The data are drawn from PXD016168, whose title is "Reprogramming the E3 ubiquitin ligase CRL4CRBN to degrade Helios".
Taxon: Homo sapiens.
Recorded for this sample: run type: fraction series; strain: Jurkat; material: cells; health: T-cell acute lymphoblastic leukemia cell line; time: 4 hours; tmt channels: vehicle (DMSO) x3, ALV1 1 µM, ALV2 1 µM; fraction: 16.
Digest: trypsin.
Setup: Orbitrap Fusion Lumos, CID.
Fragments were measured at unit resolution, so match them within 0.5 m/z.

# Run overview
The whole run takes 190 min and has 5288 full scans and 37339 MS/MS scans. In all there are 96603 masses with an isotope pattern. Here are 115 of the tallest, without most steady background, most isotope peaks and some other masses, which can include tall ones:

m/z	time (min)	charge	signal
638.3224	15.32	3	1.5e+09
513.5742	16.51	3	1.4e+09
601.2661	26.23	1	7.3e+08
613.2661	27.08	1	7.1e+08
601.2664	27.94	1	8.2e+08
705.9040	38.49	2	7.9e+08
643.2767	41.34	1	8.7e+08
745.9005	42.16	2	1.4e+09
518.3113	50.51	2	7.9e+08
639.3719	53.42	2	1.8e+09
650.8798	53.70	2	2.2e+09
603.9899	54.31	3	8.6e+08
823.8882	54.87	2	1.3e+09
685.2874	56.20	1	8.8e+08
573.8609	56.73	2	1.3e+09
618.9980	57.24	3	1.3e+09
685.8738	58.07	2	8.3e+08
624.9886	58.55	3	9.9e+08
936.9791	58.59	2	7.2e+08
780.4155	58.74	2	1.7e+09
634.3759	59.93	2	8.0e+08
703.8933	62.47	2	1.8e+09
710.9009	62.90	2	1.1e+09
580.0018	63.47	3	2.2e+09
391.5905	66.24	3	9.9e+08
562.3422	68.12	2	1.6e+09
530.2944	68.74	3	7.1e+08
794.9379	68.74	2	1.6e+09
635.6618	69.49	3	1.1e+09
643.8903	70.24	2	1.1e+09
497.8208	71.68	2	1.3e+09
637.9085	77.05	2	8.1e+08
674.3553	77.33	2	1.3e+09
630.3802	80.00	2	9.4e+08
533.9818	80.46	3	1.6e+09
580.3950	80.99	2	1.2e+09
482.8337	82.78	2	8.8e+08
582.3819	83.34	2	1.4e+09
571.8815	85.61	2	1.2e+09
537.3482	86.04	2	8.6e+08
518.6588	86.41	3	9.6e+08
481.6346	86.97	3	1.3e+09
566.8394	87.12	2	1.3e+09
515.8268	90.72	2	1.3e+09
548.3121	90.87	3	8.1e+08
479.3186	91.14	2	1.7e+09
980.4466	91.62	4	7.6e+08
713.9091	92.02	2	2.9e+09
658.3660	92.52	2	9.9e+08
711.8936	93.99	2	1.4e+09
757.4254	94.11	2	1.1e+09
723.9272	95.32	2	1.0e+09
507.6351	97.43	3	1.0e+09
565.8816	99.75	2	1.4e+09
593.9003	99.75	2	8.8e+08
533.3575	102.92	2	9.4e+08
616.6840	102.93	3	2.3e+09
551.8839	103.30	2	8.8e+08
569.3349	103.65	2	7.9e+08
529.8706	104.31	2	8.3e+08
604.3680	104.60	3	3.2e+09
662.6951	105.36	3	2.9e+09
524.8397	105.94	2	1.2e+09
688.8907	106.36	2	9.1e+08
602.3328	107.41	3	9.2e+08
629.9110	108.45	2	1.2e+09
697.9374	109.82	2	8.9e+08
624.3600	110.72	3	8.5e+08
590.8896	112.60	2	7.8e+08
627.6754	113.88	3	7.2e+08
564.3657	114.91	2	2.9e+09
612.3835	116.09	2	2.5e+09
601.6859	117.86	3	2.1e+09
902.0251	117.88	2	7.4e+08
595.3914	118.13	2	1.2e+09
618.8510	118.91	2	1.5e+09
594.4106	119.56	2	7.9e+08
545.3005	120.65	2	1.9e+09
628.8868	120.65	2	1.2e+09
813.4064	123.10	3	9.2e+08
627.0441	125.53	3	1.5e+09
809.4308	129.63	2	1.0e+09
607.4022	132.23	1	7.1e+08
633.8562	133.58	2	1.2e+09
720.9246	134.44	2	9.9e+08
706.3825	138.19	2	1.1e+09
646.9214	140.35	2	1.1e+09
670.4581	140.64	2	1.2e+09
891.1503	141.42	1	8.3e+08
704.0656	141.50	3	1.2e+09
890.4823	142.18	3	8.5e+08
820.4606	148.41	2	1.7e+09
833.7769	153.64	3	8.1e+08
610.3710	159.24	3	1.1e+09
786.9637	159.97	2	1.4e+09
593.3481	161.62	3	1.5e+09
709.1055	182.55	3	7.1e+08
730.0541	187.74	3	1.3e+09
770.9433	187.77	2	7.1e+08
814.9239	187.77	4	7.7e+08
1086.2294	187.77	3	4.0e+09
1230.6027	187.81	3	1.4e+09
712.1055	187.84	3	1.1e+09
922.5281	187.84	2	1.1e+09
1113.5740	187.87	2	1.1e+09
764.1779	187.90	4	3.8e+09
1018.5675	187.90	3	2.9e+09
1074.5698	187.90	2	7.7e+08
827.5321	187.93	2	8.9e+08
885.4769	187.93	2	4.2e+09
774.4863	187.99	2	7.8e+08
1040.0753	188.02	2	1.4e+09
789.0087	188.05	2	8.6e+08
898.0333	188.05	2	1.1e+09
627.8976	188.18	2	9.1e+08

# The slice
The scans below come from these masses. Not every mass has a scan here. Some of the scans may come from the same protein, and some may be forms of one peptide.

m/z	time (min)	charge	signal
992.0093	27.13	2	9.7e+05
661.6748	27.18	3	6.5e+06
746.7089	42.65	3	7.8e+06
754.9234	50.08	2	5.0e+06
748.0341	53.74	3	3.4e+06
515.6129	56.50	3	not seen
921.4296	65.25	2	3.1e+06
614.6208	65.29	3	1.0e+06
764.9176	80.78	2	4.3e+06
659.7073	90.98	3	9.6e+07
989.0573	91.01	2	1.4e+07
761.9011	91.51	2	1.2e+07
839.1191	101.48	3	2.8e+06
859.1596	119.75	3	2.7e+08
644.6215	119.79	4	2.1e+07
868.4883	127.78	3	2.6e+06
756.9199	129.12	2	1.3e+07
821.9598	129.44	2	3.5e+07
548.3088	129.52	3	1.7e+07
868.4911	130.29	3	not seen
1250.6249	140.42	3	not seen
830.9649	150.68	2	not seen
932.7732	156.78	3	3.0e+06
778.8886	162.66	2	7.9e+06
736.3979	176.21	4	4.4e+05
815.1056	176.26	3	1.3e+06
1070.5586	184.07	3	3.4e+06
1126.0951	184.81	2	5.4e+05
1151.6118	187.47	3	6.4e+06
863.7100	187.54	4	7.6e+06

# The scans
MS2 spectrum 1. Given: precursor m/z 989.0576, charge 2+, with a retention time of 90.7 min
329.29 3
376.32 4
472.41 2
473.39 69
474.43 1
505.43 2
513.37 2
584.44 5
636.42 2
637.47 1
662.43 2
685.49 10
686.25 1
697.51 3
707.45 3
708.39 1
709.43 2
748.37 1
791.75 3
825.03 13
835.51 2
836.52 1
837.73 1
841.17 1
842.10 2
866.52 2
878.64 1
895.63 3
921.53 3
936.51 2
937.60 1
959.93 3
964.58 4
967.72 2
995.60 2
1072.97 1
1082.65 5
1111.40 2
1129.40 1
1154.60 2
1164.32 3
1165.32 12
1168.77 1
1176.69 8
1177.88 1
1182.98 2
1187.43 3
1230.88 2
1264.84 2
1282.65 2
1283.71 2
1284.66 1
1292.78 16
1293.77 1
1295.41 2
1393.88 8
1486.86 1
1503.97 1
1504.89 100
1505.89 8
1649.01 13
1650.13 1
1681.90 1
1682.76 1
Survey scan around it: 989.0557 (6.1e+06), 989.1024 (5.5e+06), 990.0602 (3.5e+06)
Interpreted peaks: {"376.32": "y1", "473.39": "y2", "685.49": "y4", "895.63": "y6", "1393.88": "y11", "697.51": "y11^2", "1649.01": "y14", "825.03": "y14^2", "329.29": "b1", "584.44": "b4", "995.60": "b8", "1082.65": "b9", "1292.78": "b11", "1504.89": "b13", "964.58": "y7-H2O", "474.43": "y2 iso1", "1293.77": "b11 iso1", "1505.89": "b13 iso1", "1650.13": "y14 iso1"}
Rank 1: (+229.16)-VPSAPGQESPIPDPK(+229.16)
Certainty: secure, 99%

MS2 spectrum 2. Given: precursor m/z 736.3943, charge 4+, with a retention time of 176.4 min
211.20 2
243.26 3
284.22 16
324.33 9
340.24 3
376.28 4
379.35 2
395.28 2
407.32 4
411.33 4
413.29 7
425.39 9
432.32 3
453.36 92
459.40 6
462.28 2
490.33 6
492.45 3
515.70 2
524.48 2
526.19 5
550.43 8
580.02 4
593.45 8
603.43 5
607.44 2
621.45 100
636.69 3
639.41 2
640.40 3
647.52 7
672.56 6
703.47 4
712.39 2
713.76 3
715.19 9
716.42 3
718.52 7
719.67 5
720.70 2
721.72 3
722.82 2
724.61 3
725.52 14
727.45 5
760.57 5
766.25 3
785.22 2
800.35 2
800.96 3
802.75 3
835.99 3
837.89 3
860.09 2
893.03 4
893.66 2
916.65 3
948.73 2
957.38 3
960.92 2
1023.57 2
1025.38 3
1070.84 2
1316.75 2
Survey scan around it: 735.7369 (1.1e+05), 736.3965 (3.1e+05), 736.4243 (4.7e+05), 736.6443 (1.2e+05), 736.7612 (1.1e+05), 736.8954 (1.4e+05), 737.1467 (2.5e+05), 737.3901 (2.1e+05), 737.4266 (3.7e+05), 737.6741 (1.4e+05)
Interpreted peaks: {"376.28": "y1", "647.52": "y4", "324.33": "y4^2", "760.57": "y5", "835.99": "y13^2", "893.03": "y14^2", "432.32": "b2", "640.40": "b4", "1023.57": "b16^2"}
Rank 1: (+229.16)-SN(+0.98)AHYNLQNAFNLAEQHLGLTK(+229.16)
Certainty: favoured, 75%
Close rivals: (+229.16)-SNAHYN(+0.98)LQNAFNLAEQHLGLTK(+229.16) - outside chance, 10%
The site of the modification is ambiguous.

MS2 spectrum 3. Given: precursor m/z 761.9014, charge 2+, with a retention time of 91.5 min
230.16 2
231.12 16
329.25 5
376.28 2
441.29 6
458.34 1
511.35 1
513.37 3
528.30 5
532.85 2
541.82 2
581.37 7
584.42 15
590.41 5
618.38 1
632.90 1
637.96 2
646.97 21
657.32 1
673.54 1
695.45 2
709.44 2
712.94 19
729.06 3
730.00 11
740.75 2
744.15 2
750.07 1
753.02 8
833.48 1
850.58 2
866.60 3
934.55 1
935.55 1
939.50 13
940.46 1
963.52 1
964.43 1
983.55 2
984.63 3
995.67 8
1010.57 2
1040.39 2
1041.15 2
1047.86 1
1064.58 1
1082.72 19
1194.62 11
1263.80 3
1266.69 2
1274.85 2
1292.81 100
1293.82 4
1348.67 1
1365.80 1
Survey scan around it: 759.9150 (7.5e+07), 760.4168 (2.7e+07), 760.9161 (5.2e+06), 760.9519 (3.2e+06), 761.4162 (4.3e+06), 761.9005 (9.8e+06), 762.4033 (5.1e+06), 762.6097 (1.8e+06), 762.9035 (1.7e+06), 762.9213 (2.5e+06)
Against scan 1, the neutral mass is about 454.31 Da lighter. Recurring here: scan 1's b1, b4, b8, b9 and b11. Moved by the same mass: scan 1's y4 to 231.12 (y2 here), y6 to 441.29 (y4 here), y11 to 939.50 (y9 here), y14 to 1194.62 (y12 here).
Interpreted peaks: {"231.12": "y2", "441.29": "y4", "528.30": "y5", "939.50": "y9", "1010.57": "y10", "1194.62": "y12", "329.25": "b1", "513.37": "b3", "584.42": "b4", "866.60": "b7", "995.67": "b8", "1082.72": "b9", "1292.81": "b11", "753.02": "p-H2O^2", "940.46": "y9 iso1", "1293.82": "b11 iso1"}
Rank 1: (+229.16)-VPSAPGQESPIPD
Certainty: secure, 99%

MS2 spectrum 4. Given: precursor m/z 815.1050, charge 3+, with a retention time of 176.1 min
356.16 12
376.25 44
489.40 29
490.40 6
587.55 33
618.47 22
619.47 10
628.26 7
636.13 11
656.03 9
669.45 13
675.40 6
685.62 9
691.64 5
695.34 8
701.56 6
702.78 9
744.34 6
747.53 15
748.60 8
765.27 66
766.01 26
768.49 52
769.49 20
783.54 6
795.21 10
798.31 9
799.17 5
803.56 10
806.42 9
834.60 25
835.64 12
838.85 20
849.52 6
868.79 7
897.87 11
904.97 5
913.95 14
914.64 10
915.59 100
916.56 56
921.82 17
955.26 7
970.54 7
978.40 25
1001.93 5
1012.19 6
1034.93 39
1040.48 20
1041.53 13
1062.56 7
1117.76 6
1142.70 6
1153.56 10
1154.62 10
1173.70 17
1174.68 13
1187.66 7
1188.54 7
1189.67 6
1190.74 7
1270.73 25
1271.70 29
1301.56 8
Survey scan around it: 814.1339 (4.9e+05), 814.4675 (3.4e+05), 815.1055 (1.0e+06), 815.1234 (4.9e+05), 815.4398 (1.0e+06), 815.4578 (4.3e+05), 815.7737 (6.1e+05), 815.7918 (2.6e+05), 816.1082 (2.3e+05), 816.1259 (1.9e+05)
Interpreted peaks: {"376.25": "y1", "489.40": "y2", "618.47": "y3", "747.53": "y4", "834.60": "y5", "1173.70": "y8", "587.55": "y8^2", "765.27": "y11^2", "838.85": "y12^2", "669.45": "b4", "768.49": "b5", "915.59": "b6", "1270.73": "b9", "636.13": "b9^2", "913.95": "b14^2", "978.40": "b15^2", "1034.93": "b16^2", "675.40": "b10-H2O^2", "490.40": "y2 iso1", "619.47": "y3 iso1", "748.60": "y4 iso1", "769.49": "b5 iso1", "835.64": "y5 iso1", "916.56": "b6 iso1", "1174.68": "y8 iso1"}
Rank 1: (+229.16)-NEPVVFPEEPEISEELK(+229.16)
Certainty: secure, 99%

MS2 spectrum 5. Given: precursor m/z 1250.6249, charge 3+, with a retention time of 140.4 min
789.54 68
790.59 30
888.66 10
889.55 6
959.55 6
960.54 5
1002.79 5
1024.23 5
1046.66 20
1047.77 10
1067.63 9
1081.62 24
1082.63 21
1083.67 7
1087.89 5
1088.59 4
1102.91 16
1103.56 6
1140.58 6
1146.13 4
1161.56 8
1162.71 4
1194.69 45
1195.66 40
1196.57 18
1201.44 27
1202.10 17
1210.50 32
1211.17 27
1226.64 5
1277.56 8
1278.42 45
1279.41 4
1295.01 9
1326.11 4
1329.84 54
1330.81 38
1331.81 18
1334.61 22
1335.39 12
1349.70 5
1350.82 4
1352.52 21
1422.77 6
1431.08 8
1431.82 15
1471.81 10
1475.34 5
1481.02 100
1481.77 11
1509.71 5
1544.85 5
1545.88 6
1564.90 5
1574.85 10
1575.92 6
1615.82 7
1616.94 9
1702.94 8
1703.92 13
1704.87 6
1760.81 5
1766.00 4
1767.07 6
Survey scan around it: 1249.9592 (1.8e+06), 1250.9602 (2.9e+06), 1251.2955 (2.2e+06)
Interpreted peaks: {"789.54": "y6", "888.66": "y7", "959.55": "y8", "1046.66": "y9", "1329.84": "y12", "1545.88": "y14", "1616.94": "y15", "1024.23": "y19^2", "1201.44": "y23^2", "1278.42": "y25^2", "1334.61": "y26^2", "1081.62": "b7", "1194.69": "b8", "1574.85": "b12", "1702.94": "b14", "1002.79": "b17^2", "1102.91": "b19^2", "1146.13": "b20^2", "1210.50": "b21^2", "1295.01": "b23^2", "1352.52": "b24^2", "1481.02": "b27^2", "1564.90": "b29^2", "1471.81": "b27-H2O^2", "790.59": "y6 iso1", "889.55": "y7 iso1", "1047.77": "y9 iso1", "1082.63": "b7 iso1", "1195.66": "b8 iso1", "1330.81": "y12 iso1", "1575.92": "b12 iso1"}
Rank 1: (+229.16)-FHTSTYDLPGPEGAGPFEASQ(+0.98)PADSAVPATSGK(+229.16) isolated at M+1
Certainty: uncertain, 50%
Close rivals: (+229.16)-FHTSTYDLPGPEGAGPFEASQPADSAVPATSGK(+229.16) isolated at M+2 - uncertain, 40%
Either deamidation, or the instrument picked a heavier isotope.

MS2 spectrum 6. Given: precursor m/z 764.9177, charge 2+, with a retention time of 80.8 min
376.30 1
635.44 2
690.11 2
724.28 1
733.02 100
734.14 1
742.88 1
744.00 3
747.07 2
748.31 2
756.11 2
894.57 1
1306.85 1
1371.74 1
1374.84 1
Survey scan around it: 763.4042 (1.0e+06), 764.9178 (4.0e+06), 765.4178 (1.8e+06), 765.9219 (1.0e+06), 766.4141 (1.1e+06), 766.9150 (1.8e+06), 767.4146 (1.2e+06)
Interpreted peaks: {"376.30": "y1", "635.44": "y3", "748.31": "y4", "894.57": "b5", "756.11": "p-H2O^2"}
Rank 1: (+229.16)-EM(+15.99)QFLMQK(+229.16)
Certainty: probable, 90%

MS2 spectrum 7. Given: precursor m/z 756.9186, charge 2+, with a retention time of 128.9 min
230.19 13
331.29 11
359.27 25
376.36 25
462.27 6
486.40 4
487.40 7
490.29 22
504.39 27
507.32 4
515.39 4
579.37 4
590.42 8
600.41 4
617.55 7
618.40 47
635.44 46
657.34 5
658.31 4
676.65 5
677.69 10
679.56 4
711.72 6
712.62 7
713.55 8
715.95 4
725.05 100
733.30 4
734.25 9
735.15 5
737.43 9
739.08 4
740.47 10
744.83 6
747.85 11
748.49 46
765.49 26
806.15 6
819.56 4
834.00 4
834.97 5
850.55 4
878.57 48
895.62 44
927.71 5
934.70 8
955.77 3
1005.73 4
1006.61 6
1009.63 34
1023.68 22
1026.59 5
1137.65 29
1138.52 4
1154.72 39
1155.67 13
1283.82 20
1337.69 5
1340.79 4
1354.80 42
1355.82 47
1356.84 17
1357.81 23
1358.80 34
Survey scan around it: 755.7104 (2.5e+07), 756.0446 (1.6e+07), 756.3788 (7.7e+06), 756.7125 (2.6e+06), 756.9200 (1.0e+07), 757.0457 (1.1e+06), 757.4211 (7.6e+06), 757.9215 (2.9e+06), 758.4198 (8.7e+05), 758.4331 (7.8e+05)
Against scan 6, the neutral mass is about 16.00 Da lighter. Shared peaks include that scan's y1 and y3. Shifted by that mass: that scan's b5 to 878.57.
Interpreted peaks: {"376.36": "y1", "504.39": "y2", "635.44": "y3", "895.62": "y5", "1023.68": "y6", "1154.72": "y7", "359.27": "b1", "490.29": "b2", "618.40": "b3", "765.49": "b4", "878.57": "b5", "1009.63": "b6", "1137.65": "b7", "486.40": "y2-H2O", "487.40": "y2-NH3", "1005.73": "y6-H2O", "1006.61": "y6-NH3", "600.41": "b3-H2O", "331.29": "a1", "462.27": "a2", "590.42": "a3", "737.43": "a4", "850.55": "a5", "747.85": "p-H2O^2", "1138.52": "b7 iso1", "1155.67": "y7 iso1"}
Rank 1: (+229.16)-EMQFLMQK(+229.16)
Certainty: secure, 99%

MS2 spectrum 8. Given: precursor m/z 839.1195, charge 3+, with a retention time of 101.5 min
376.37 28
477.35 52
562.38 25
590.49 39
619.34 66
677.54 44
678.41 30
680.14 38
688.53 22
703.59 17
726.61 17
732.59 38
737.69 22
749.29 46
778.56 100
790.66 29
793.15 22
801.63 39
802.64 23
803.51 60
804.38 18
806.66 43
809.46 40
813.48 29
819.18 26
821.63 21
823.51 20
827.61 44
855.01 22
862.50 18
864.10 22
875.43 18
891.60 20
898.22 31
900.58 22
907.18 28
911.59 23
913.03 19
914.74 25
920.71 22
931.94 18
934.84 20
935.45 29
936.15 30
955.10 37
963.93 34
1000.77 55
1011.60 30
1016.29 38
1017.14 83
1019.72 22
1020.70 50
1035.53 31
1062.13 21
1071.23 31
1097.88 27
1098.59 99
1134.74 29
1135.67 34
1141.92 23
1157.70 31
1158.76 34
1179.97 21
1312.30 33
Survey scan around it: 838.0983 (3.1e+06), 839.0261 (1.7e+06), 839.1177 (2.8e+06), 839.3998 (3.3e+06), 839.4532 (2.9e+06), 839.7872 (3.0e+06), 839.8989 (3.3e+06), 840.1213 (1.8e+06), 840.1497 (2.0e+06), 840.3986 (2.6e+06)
Interpreted peaks: {"376.37": "y1", "477.35": "y2", "590.49": "y3", "703.59": "y4", "790.66": "y5", "1019.72": "y7", "1134.74": "y8", "680.14": "y10^2", "737.69": "y11^2", "688.53": "b5", "1157.70": "b9", "749.29": "b12^2", "806.66": "b13^2", "907.18": "b15^2", "963.93": "b16^2", "801.63": "y12^2 or b6", "914.74": "y14^2 or b7"}
Rank 1: (+229.16)-NGSSILIQDSHDDNSLLTK(+229.16)
Certainty: secure, 99%

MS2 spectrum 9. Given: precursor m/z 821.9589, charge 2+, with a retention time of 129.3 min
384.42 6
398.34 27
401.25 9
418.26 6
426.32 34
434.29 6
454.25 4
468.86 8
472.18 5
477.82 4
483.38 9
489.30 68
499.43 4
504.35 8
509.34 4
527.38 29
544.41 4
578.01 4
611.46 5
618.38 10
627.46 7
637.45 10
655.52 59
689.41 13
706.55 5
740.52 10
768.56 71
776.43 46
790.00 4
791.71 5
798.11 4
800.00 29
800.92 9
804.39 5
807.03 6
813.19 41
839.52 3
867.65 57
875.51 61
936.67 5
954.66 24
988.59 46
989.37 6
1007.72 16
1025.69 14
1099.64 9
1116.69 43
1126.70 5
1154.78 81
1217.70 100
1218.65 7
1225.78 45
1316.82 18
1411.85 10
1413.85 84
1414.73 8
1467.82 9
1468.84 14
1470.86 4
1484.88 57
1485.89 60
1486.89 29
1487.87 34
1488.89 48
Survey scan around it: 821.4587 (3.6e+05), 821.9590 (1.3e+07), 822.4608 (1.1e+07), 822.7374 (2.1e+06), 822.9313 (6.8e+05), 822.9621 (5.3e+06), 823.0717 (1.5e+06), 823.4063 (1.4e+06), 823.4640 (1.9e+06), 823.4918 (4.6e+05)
Interpreted peaks: {"418.26": "y3", "489.30": "y4", "618.38": "y5", "689.41": "y6", "776.43": "y7", "875.51": "y8", "988.59": "y9", "1116.69": "y10", "1217.70": "y11", "1316.82": "y12", "426.32": "b2", "527.38": "b3", "655.52": "b4", "768.56": "b5", "867.65": "b6", "954.66": "b7", "1025.69": "b8", "1154.78": "b9", "1225.78": "b10", "1411.85": "b11", "1468.84": "b12", "401.25": "y3-NH3", "1099.64": "y10-NH3", "509.34": "b3-H2O", "637.45": "b4-H2O", "936.67": "b7-H2O", "1007.72": "b8-H2O", "398.34": "a2", "499.43": "a3", "627.46": "a4", "740.52": "a5", "1126.70": "a9", "813.19": "p-H2O^2", "1218.65": "y11 iso1"}
Rank 1: (+229.16)-PVTQIVSAEAWGR
Certainty: secure, 99%

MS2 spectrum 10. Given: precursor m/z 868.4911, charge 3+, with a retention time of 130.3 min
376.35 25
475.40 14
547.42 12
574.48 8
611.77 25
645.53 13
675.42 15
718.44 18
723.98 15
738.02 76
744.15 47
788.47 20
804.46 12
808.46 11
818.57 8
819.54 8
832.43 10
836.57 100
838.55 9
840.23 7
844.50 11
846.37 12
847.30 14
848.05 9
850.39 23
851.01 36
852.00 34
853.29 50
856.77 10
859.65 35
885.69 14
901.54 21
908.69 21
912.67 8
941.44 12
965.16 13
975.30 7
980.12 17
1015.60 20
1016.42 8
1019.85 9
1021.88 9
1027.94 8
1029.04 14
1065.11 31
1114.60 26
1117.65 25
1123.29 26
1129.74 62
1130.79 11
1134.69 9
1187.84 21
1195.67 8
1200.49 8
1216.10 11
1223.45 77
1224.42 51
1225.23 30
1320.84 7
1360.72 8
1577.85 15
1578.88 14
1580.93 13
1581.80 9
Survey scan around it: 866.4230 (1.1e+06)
Interpreted peaks: {"376.35": "y1", "475.40": "y2", "574.48": "y3", "645.53": "y4", "1129.74": "y8", "744.15": "y9^2", "808.46": "y10^2", "908.69": "y12^2", "965.16": "y13^2", "1029.04": "y14^2", "1123.29": "y16^2", "547.42": "b3", "675.42": "b4", "788.47": "b5", "901.54": "b6", "1117.65": "b8", "738.02": "b9^2", "851.01": "b11^2", "980.12": "b13^2", "1065.11": "b15^2", "1015.60": "b14^2 or y7-NH3", "1130.79": "y8 iso1"}
Rank 1: (+229.16)-EGMQLISEK(+229.16)PET(+27.99)EAVVK(+229.16)
Certainty: probable, 90%

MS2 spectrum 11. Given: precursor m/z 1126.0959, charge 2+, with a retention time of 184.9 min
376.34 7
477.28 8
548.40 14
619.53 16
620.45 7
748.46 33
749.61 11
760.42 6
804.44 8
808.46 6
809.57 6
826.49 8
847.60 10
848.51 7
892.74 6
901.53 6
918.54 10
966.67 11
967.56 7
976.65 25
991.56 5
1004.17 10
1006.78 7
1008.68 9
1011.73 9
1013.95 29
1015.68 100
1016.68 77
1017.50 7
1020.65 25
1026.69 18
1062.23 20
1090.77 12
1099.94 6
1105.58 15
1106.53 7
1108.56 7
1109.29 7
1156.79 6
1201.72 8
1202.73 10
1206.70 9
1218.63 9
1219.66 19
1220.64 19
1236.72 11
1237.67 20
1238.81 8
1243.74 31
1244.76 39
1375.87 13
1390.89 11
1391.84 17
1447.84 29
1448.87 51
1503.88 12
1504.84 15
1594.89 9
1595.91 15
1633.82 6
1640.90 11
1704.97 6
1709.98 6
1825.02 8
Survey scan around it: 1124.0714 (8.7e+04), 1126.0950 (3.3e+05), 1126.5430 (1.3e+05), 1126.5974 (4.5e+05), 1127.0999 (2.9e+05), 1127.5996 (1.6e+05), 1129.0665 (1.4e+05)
Interpreted peaks: {"376.34": "y1", "477.28": "y2", "548.40": "y3", "619.53": "y4", "748.46": "y5", "847.60": "y6", "918.54": "y7", "1015.68": "y8", "1243.74": "y10", "1390.89": "y11", "1447.84": "y12", "1594.89": "y13", "976.65": "y16^2", "804.44": "b7", "1236.72": "b11", "1503.88": "b14", "901.53": "y7-NH3", "991.56": "b9-NH3", "1105.58": "b10-H2O", "1218.63": "b11-H2O", "1219.66": "b11-NH3", "620.45": "y4 iso1", "749.61": "y5 iso1", "1016.68": "y8 iso1"}
Rank 1: LVSQDNFGFDLPAVEAATK(+229.16)
Certainty: secure, 99%

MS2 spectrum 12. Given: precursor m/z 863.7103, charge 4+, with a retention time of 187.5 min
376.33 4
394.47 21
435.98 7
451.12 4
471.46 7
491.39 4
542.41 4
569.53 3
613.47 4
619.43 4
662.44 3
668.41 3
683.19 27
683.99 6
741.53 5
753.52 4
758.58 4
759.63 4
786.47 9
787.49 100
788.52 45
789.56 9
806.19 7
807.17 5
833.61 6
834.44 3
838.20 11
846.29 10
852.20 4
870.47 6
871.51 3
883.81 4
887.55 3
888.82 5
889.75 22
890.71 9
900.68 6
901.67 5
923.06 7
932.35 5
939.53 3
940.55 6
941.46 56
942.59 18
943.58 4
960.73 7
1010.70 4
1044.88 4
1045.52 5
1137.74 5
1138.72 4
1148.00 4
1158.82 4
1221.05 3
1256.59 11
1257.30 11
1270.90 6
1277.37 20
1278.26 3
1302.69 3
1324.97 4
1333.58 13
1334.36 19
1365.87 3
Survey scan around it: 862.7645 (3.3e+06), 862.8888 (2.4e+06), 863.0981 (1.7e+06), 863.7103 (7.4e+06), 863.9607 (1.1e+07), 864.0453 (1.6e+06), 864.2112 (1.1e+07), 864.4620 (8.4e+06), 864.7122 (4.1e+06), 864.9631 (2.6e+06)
Interpreted peaks: {"376.33": "y1", "491.39": "y2", "619.43": "y3", "787.49": "y5", "394.47": "y5^2", "900.68": "y6", "1256.59": "y21^2", "542.41": "b3", "613.47": "b4", "741.53": "b5", "870.47": "b6", "941.46": "b7", "1137.74": "b9", "683.19": "b11^2", "833.61": "b14^2", "889.75": "b15^2", "940.55": "b16^2", "1333.58": "b23^2", "788.52": "y5 iso1", "871.51": "b6 iso1", "942.59": "b7 iso1", "1138.72": "b9 iso1"}
Rank 1: (+229.16)-SPQAQEAPVNIDEGLTGC(+57.02)TIQLLPAQDK(+229.16)
Certainty: secure, 99%

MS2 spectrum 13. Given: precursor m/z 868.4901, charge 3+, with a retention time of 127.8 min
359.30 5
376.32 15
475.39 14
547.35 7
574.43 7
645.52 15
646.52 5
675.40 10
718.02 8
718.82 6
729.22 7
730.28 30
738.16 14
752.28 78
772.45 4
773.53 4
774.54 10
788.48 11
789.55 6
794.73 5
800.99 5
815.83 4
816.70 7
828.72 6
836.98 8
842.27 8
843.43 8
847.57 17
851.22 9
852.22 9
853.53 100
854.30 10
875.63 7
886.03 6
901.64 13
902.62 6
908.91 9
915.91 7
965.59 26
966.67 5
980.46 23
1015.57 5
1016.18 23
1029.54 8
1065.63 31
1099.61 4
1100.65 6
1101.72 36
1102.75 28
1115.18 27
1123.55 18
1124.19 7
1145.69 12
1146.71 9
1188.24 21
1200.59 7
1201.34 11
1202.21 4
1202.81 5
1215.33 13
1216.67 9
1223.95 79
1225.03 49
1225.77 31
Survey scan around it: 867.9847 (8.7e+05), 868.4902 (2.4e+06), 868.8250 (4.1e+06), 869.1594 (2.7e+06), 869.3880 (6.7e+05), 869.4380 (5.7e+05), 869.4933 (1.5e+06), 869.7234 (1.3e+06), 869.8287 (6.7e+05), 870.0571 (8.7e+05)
The same precursor as scan 10, but 2 min earlier. A modification may sit on another residue here, which would move the fragments between the two sites. Recurring here: that scan's b13^2, y1, y2, y3, y4, y12^2, y14^2 and y16^2.
Interpreted peaks: {"376.32": "y1", "475.39": "y2", "574.43": "y3", "645.52": "y4", "774.54": "y5", "875.63": "y6", "1101.72": "y8", "794.73": "y10^2", "908.91": "y12^2", "1029.54": "y14^2", "1123.55": "y16^2", "547.35": "b3", "675.40": "b4", "788.48": "b5", "901.64": "b6", "1145.69": "b8", "752.28": "b9^2", "980.46": "b13^2", "1015.57": "b14^2", "730.28": "y9^2 or y15^3", "646.52": "y4 iso1", "789.55": "b5 iso1", "902.62": "b6 iso1", "1102.75": "y8 iso1", "1146.71": "b8 iso1"}
Rank 1: (+229.16)-EGMQLIS(+27.99)EK(+229.16)PETEAVVK(+229.16)
Certainty: probable, 90%

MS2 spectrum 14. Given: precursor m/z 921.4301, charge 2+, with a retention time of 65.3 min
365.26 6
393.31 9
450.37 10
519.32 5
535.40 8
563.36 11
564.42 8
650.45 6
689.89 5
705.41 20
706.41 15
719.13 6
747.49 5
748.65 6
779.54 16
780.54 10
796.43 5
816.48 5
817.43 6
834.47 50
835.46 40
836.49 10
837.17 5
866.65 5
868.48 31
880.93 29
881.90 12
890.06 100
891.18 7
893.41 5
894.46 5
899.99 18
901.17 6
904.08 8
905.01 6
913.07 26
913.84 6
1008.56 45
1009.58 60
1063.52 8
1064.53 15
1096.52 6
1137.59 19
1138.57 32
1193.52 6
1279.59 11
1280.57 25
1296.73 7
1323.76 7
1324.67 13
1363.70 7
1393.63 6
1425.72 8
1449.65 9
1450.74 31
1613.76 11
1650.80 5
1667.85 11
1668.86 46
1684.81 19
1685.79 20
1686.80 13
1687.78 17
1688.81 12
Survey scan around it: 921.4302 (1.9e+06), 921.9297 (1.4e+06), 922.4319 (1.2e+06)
Interpreted peaks: {"519.32": "y4", "705.41": "y5", "834.47": "y6", "1063.52": "y8", "1279.59": "y10", "1449.65": "y12", "393.31": "b1", "450.37": "b2", "563.36": "b3", "650.45": "b4", "779.54": "b5", "893.41": "b6", "1008.56": "b7", "1137.59": "b8", "1323.76": "b9", "1667.85": "b12", "816.48": "y6-H2O", "817.43": "y6-NH3", "1650.80": "b12-NH3", "365.26": "a1", "535.40": "a3"}
Rank 1: (+229.16)-YGLSENDEWTQDR
Certainty: secure, 99%

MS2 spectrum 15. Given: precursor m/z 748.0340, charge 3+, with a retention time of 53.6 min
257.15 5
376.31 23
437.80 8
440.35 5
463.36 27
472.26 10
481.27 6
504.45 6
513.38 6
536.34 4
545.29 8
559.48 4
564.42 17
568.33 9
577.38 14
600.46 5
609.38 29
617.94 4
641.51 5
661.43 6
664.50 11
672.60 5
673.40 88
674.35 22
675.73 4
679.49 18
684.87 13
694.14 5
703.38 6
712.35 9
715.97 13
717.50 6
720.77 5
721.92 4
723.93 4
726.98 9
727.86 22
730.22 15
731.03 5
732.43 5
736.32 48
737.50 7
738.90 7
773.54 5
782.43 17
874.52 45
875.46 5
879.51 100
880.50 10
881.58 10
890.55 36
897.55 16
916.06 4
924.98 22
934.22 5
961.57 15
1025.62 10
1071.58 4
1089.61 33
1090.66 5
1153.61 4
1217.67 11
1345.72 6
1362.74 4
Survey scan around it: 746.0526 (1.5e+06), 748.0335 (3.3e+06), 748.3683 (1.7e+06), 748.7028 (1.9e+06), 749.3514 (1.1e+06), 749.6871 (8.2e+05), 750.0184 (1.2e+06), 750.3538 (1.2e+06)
Interpreted peaks: {"376.31": "y1", "463.36": "y2", "564.42": "y3", "679.49": "y4", "897.55": "y5", "1025.62": "y6", "513.38": "y6^2", "1153.61": "y7", "577.38": "y7^2", "641.51": "y8^2", "684.87": "y9^2", "874.52": "b6", "961.57": "b7", "481.27": "b7^2", "1089.61": "b8", "1217.67": "b9", "609.38": "b9^2", "1345.72": "b10", "673.40": "b10^2", "782.43": "b11^2", "890.55": "b13^2", "934.22": "b14^2", "661.43": "y4-H2O", "879.51": "y5-H2O", "568.33": "y7-H2O^2", "472.26": "b7-H2O^2", "1071.58": "b8-H2O", "536.34": "b8-H2O^2", "600.46": "b9-H2O^2", "664.50": "b10-H2O^2", "773.54": "b11-H2O^2", "881.58": "b13-H2O^2", "924.98": "b14-H2O^2", "717.50": "a5", "545.29": "b8^2 or b3", "875.46": "b6 iso1", "1090.66": "b8 iso1"}
Rank 1: (+229.16)-VSEEAESQQQW(+31.99)DTSK(+229.16)
Certainty: probable, 90%

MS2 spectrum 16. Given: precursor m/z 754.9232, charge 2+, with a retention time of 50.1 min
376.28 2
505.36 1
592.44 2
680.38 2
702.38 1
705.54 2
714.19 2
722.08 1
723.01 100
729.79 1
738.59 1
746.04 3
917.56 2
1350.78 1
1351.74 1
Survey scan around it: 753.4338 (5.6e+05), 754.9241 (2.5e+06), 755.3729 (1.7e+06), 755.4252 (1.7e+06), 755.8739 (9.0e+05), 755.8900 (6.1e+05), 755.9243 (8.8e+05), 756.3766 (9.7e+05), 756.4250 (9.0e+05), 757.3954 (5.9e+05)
Interpreted peaks: {"376.28": "y1", "505.36": "y2", "592.44": "y3", "917.56": "b6", "746.04": "p-H2O^2"}
Rank 1: (+229.16)-EGM(+15.99)QLISEK(+229.16)
Certainty: probable, 90%

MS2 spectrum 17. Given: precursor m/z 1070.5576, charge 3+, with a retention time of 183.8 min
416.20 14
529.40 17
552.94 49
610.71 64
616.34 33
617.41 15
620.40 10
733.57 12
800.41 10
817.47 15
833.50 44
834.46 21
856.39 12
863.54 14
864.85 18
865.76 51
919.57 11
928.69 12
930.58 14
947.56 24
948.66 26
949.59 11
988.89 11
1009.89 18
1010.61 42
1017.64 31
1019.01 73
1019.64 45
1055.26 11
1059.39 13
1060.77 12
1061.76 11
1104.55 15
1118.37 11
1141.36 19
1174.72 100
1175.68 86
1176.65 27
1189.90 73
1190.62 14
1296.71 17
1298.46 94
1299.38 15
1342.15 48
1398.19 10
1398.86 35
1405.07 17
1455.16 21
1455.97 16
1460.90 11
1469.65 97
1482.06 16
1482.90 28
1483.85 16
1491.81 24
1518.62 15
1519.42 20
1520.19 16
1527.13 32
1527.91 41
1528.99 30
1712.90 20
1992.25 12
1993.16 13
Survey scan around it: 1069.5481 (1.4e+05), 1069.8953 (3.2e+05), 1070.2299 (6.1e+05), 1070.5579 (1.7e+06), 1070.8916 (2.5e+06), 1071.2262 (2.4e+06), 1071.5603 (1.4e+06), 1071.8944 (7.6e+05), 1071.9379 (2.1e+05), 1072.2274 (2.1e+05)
Interpreted peaks: {"833.50": "y7", "948.66": "y8", "1104.55": "y9", "552.94": "y9^2", "1019.01": "y18^2", "865.76": "y23^3", "1398.19": "y25^2", "416.20": "b2", "529.40": "b3", "616.34": "b4", "800.41": "b6", "947.56": "b7", "1060.77": "b8", "1174.72": "b9", "1518.62": "b26^2", "919.57": "a7", "617.41": "b4 iso1", "834.46": "y7 iso1", "949.59": "y8 iso1", "1175.68": "b9 iso1"}
Rank 1: (+229.16)-GELSPSFLNPPLPPSIDDRDLSTEEVR
Certainty: secure, 99%

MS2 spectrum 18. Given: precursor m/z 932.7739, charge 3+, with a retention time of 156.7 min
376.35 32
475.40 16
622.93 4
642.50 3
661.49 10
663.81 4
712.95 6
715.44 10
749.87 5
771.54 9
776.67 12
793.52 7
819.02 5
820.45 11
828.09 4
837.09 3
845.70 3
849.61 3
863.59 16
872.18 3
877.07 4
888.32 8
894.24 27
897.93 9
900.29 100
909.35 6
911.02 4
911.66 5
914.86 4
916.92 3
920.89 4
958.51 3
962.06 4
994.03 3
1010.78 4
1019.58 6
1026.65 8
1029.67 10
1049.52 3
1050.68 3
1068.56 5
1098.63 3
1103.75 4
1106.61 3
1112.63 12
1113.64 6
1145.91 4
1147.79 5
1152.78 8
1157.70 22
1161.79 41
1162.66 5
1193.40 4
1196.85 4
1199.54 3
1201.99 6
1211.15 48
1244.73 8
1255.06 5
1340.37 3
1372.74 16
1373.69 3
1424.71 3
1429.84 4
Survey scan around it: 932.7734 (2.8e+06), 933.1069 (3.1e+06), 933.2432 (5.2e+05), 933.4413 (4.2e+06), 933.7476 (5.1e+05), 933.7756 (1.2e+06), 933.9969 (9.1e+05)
Interpreted peaks: {"376.35": "y1", "475.40": "y2", "661.49": "y3", "776.67": "y4", "863.59": "y5", "1026.65": "y6", "1424.71": "y10", "712.95": "y10^2", "820.45": "y12^2", "642.50": "b4", "771.54": "b5", "1029.67": "b7", "1157.70": "b8", "1244.73": "b9", "1372.74": "b10", "1429.84": "b11", "715.44": "b11^2", "1068.56": "b17^2", "1161.79": "b18^2", "1211.15": "b19^2", "749.87": "b12-H3PO4^2", "793.52": "b13-H3PO4^2", "837.09": "b14-H3PO4^2", "958.51": "b15-H2O^2", "962.06": "b16-H3PO4^2", "1019.58": "b17-H3PO4^2", "1112.63": "b18-H3PO4^2", "1152.78": "b18-H2O^2", "900.29": "p-H3PO4^3", "1373.69": "b10 iso1"}
Rank 1: (+229.16)-VAELEEEQSQGS(+79.97)SSYSDWVK(+229.16)
Certainty: favoured, 75%
Close rivals: (+229.16)-VAELEEEQSQGSS(+79.97)SYSDWVK(+229.16) - outside chance, 20%
The site of the modification is ambiguous.

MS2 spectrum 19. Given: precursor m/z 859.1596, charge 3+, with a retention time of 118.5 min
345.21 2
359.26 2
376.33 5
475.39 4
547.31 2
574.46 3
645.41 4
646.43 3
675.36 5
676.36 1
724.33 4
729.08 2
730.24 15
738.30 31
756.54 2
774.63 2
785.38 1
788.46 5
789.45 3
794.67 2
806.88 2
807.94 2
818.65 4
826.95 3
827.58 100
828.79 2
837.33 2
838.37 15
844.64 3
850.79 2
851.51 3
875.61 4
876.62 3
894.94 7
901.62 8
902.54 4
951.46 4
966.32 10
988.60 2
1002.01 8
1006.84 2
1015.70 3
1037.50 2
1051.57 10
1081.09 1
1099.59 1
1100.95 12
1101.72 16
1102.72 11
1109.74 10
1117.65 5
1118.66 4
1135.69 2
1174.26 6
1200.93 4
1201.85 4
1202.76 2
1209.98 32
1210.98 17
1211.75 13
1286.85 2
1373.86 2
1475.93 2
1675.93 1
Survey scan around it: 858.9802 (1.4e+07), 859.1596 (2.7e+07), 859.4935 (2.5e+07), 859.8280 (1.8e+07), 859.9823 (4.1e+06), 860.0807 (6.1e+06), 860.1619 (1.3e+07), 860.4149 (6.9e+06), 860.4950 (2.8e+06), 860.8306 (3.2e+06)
Compared with scan 13, this peptide measures about 27.99 Da lighter. Recurring here: that scan's b5, y1, y2, y3, y4, y6, y8 and y10^2. Shifted by that mass, divided by the ion's charge: scan 13's b8 to 1117.65, b9^2 to 738.30, b13^2 to 966.32.
Interpreted peaks: {"376.33": "y1", "475.39": "y2", "574.46": "y3", "645.41": "y4", "875.61": "y6", "1101.72": "y8", "730.24": "y9^2", "794.67": "y10^2", "838.37": "y11^2", "547.31": "b3", "675.36": "b4", "788.46": "b5", "988.60": "b7", "1117.65": "b8", "738.30": "b9^2", "966.32": "b13^2", "1100.95": "b16^2", "729.08": "b9-H2O^2", "676.36": "b4 iso1", "876.62": "y6 iso1", "1102.72": "y8 iso1", "1118.66": "b8 iso1"}
Rank 1: (+229.16)-EGMQLISEK(+229.16)PETEAVVK(+229.16)
Certainty: secure, 99%

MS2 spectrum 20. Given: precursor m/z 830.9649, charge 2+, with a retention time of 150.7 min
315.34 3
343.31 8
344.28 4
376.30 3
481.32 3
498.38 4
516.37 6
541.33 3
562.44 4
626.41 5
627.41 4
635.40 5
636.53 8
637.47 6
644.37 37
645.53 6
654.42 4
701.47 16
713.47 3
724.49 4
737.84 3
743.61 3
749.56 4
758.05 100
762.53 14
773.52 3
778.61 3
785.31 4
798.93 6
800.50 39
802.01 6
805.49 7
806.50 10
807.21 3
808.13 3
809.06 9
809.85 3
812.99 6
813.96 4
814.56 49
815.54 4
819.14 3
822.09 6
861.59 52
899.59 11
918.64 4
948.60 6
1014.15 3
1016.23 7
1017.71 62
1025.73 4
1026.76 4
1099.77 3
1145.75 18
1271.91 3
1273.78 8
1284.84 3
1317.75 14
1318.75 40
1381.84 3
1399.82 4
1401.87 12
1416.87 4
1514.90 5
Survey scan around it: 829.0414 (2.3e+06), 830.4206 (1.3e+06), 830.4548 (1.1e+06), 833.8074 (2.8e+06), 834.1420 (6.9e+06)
Interpreted peaks: {"516.37": "y4", "644.37": "y5", "743.61": "y6", "800.50": "y7", "899.59": "y8", "1099.77": "y10", "1284.84": "y12", "562.44": "b3", "762.53": "b5", "861.59": "b6", "918.64": "b7", "1017.71": "b8", "1145.75": "b9", "1273.78": "b10", "1401.87": "b11", "1514.90": "b12", "498.38": "y4-H2O", "626.41": "y5-H2O", "822.09": "p-H2O^2", "645.53": "y5 iso1"}
Rank 1: (+229.16)-FANSLVGVQQQLQ
Certainty: secure, 99%

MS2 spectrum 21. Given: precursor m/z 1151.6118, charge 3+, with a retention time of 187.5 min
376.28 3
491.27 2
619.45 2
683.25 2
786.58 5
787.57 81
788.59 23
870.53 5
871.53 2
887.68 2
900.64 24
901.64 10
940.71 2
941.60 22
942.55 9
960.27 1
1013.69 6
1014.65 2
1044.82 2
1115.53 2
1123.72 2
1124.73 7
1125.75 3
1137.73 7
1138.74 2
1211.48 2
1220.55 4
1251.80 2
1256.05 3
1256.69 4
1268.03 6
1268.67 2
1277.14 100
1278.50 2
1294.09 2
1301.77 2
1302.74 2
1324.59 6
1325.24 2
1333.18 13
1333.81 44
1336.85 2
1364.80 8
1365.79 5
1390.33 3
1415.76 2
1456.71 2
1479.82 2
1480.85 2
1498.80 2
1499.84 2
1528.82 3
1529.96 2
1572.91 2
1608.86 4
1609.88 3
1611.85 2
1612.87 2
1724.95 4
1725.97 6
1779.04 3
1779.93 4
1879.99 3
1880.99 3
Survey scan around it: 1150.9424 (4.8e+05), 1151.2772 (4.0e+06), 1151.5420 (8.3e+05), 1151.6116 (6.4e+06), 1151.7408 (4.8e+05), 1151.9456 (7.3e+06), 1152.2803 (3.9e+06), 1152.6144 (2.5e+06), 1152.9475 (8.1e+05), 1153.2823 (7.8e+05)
Interpreted peaks: {"376.28": "y1", "619.45": "y3", "787.57": "y5", "900.64": "y6", "1013.69": "y7", "1572.91": "y12", "870.53": "b6", "941.60": "b7", "1137.73": "b9", "1364.80": "b11", "1479.82": "b12", "1608.86": "b13", "1779.04": "b15", "1879.99": "b16", "940.71": "b16^2", "1277.14": "b22^2", "1333.18": "b23^2", "1124.73": "y8-NH3", "1336.85": "a11", "788.59": "y5 iso1", "871.53": "b6 iso1", "901.64": "y6 iso1", "942.55": "b7 iso1", "1014.65": "y7 iso1", "1125.75": "y8-NH3 iso1", "1138.74": "b9 iso1", "1365.79": "b11 iso1", "1480.85": "b12 iso1", "1609.88": "b13 iso1", "1779.93": "b15 iso1", "1880.99": "b16 iso1"}
Rank 1: (+229.16)-SPQAQEAPVNIDEGLTGC(+57.02)TIQLLPAQDK(+229.16) isolated at M+1
Certainty: probable, 95%

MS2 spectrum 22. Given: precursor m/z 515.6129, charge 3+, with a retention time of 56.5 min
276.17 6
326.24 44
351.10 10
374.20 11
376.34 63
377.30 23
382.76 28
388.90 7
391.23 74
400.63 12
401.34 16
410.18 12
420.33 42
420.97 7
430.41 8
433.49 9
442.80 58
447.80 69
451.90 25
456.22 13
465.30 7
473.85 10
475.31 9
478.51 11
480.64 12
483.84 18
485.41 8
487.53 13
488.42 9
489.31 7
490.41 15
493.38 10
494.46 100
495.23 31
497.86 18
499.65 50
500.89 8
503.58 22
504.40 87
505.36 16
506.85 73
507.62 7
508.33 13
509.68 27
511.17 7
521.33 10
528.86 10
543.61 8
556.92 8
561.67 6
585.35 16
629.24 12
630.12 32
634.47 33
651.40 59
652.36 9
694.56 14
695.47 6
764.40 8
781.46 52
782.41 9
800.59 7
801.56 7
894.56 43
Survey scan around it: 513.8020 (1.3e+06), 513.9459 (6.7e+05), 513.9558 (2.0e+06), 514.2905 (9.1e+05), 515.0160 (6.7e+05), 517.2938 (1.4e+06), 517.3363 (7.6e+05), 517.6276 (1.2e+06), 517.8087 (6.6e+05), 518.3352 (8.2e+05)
Against scan 6, this peptide measures about 16.00 Da heavier. Shared peaks include scan 6's b5 and y1. Shifted by that mass: scan 6's y3 to 651.40.
Interpreted peaks: {"376.34": "y1", "504.40": "y2", "651.40": "y3", "326.24": "y3^2", "634.47": "b3", "781.46": "b4", "391.23": "b4^2", "894.56": "b5", "447.80": "b5^2", "521.33": "b6^2", "764.40": "y4 or b4-NH3", "509.68": "p-H2O^3", "377.30": "y1 iso1", "505.36": "y2 iso1", "652.36": "y3 iso1", "782.41": "b4 iso1"}
Rank 1: (+229.16)-EM(+15.99)QFLM(+15.99)QK(+229.16)
Certainty: secure, 99%

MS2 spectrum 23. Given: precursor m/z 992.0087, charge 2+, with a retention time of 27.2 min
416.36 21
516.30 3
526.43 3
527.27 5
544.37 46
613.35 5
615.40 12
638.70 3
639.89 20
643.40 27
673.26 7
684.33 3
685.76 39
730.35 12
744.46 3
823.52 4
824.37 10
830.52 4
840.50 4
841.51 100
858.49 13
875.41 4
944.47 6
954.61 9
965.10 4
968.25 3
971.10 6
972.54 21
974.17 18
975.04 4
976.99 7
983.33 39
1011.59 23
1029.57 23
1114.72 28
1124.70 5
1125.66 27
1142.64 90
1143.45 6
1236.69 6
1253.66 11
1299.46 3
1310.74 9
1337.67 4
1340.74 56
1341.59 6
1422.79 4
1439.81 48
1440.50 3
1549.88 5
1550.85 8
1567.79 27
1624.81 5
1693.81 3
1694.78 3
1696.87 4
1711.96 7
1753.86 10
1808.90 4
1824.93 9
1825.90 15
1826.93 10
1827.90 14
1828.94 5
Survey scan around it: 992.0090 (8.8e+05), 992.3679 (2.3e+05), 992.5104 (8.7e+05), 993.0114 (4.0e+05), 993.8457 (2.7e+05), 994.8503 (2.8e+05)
Interpreted peaks: {"673.26": "y6", "744.46": "y7", "841.51": "y8", "954.61": "y9", "1011.59": "y10", "1125.66": "y11", "1253.66": "y12", "1340.74": "y13", "1439.81": "y14", "1696.87": "y16", "643.40": "b4", "730.35": "b5", "858.49": "b6", "972.54": "b7", "1029.57": "b8", "1142.64": "b9", "1310.74": "b11", "1624.81": "b14", "1711.96": "b15", "1808.90": "b16", "823.52": "y8-H2O", "824.37": "y8-NH3", "1236.69": "y12-NH3", "840.50": "b6-H2O", "1124.70": "b9-H2O", "1693.81": "b15-H2O", "516.30": "a3", "615.40": "a4", "830.52": "a6", "944.47": "a7", "1114.72": "a9", "416.36": "y4 or b2", "544.37": "y5 or b3", "1550.85": "b13-NH3 or y15-NH3", "1567.79": "y15 or b13", "983.33": "p-H2O^2", "1143.45": "b9 iso1", "1341.59": "y13 iso1", "1694.78": "b15-H2O iso1"}
Rank 1: (+229.16)-GEQVSQNGLPAEQGSPR
Certainty: secure, 99%

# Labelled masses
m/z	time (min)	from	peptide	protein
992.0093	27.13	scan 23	(+229.16)-GEQVSQNGLPAEQGSPR	SPTBN1
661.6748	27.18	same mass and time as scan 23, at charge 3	(+229.16)-GEQVSQNGLPAEQGSPR	SPTBN1
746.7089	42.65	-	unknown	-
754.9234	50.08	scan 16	(+229.16)-EGM(+15.99)QLISEK(+229.16)	SPTBN1
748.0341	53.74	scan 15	(+229.16)-VSEEAESQQQW(+31.99)DTSK(+229.16)	SPTBN1
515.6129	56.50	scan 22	(+229.16)-EM(+15.99)QFLM(+15.99)QK(+229.16)	MAP1A
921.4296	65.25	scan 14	(+229.16)-YGLSENDEWTQDR	TRB (or a close relative)
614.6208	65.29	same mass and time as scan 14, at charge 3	(+229.16)-YGLSENDEWTQDR	TRB (or a close relative)
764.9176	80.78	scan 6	(+229.16)-EM(+15.99)QFLMQK(+229.16)	MAP1A
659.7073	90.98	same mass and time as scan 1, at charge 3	(+229.16)-VPSAPGQESPIPDPK(+229.16)	MAP1A
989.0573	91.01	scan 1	(+229.16)-VPSAPGQESPIPDPK(+229.16)	MAP1A
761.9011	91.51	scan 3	(+229.16)-VPSAPGQESPIPD	MAP1A
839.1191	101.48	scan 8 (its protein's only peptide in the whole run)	(+229.16)-NGSSILIQDSHDDNSLLTK(+229.16)	USP40 (rests on one peptide)
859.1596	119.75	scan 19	(+229.16)-EGMQLISEK(+229.16)PETEAVVK(+229.16)	SPTBN1
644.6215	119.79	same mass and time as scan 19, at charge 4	(+229.16)-EGMQLISEK(+229.16)PETEAVVK(+229.16)	SPTBN1
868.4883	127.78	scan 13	(+229.16)-EGMQLIS(+27.99)EK(+229.16)PETEAVVK(+229.16)	SPTBN1
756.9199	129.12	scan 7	(+229.16)-EMQFLMQK(+229.16)	MAP1A
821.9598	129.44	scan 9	(+229.16)-PVTQIVSAEAWGR	TRB (or a close relative)
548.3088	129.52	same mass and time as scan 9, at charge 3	(+229.16)-PVTQIVSAEAWGR	TRB (or a close relative)
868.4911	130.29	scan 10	(+229.16)-EGMQLISEK(+229.16)PET(+27.99)EAVVK(+229.16)	SPTBN1
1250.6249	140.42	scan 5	(+229.16)-FHTSTYDLPGPEGAGPFEASQ(+0.98)PADSAVPATSGK(+229.16) isolated at M+1 (uncertain)	MAP1A
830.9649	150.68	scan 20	(+229.16)-FANSLVGVQQQLQ	SPTBN1
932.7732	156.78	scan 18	(+229.16)-VAELEEEQSQGS(+79.97)SSYSDWVK(+229.16) (site uncertain)	MAP1A
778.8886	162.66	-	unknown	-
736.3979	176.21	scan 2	(+229.16)-SN(+0.98)AHYNLQNAFNLAEQHLGLTK(+229.16) (site uncertain)	SPTBN1
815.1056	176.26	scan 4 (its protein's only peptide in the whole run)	(+229.16)-NEPVVFPEEPEISEELK(+229.16)	CAMKK1 (rests on one peptide)
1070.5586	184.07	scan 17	(+229.16)-GELSPSFLNPPLPPSIDDRDLSTEEVR	MAP1A
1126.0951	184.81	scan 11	LVSQDNFGFDLPAVEAATK(+229.16)	SPTBN1
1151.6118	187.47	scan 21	(+229.16)-SPQAQEAPVNIDEGLTGC(+57.02)TIQLLPAQDK(+229.16) isolated at M+1	MAP1A
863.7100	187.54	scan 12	(+229.16)-SPQAQEAPVNIDEGLTGC(+57.02)TIQLLPAQDK(+229.16)	MAP1A

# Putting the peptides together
- Scans 1, 3, 5, 6, 7, 12, 17, 18, 21 and 22: 7 peptides of Microtubule-associated protein 1A (MAP1A, P78559). These scans cover residues 106-125, 211-218, 768-800, 1069-1096, 1810-1824 and 2446-2472 of its 2803 residues.
- Scans 2, 10, 11, 13, 15, 16, 19, 20 and 23: 7 peptides of Spectrin beta chain, non-erythrocytic 1 (SPTBN1, Q01082). These scans cover residues 228-249, 330-342, 444-462, 1336-1352 and 2109-2140 of its 2364 residues.
- Scans 9 and 14: 2 peptides of M1-specific T cell receptor beta chain (TRB, P0DSE2). These scans cover residues 232-244 and 247-259 of its 310 residues. Each could also come from a close relative.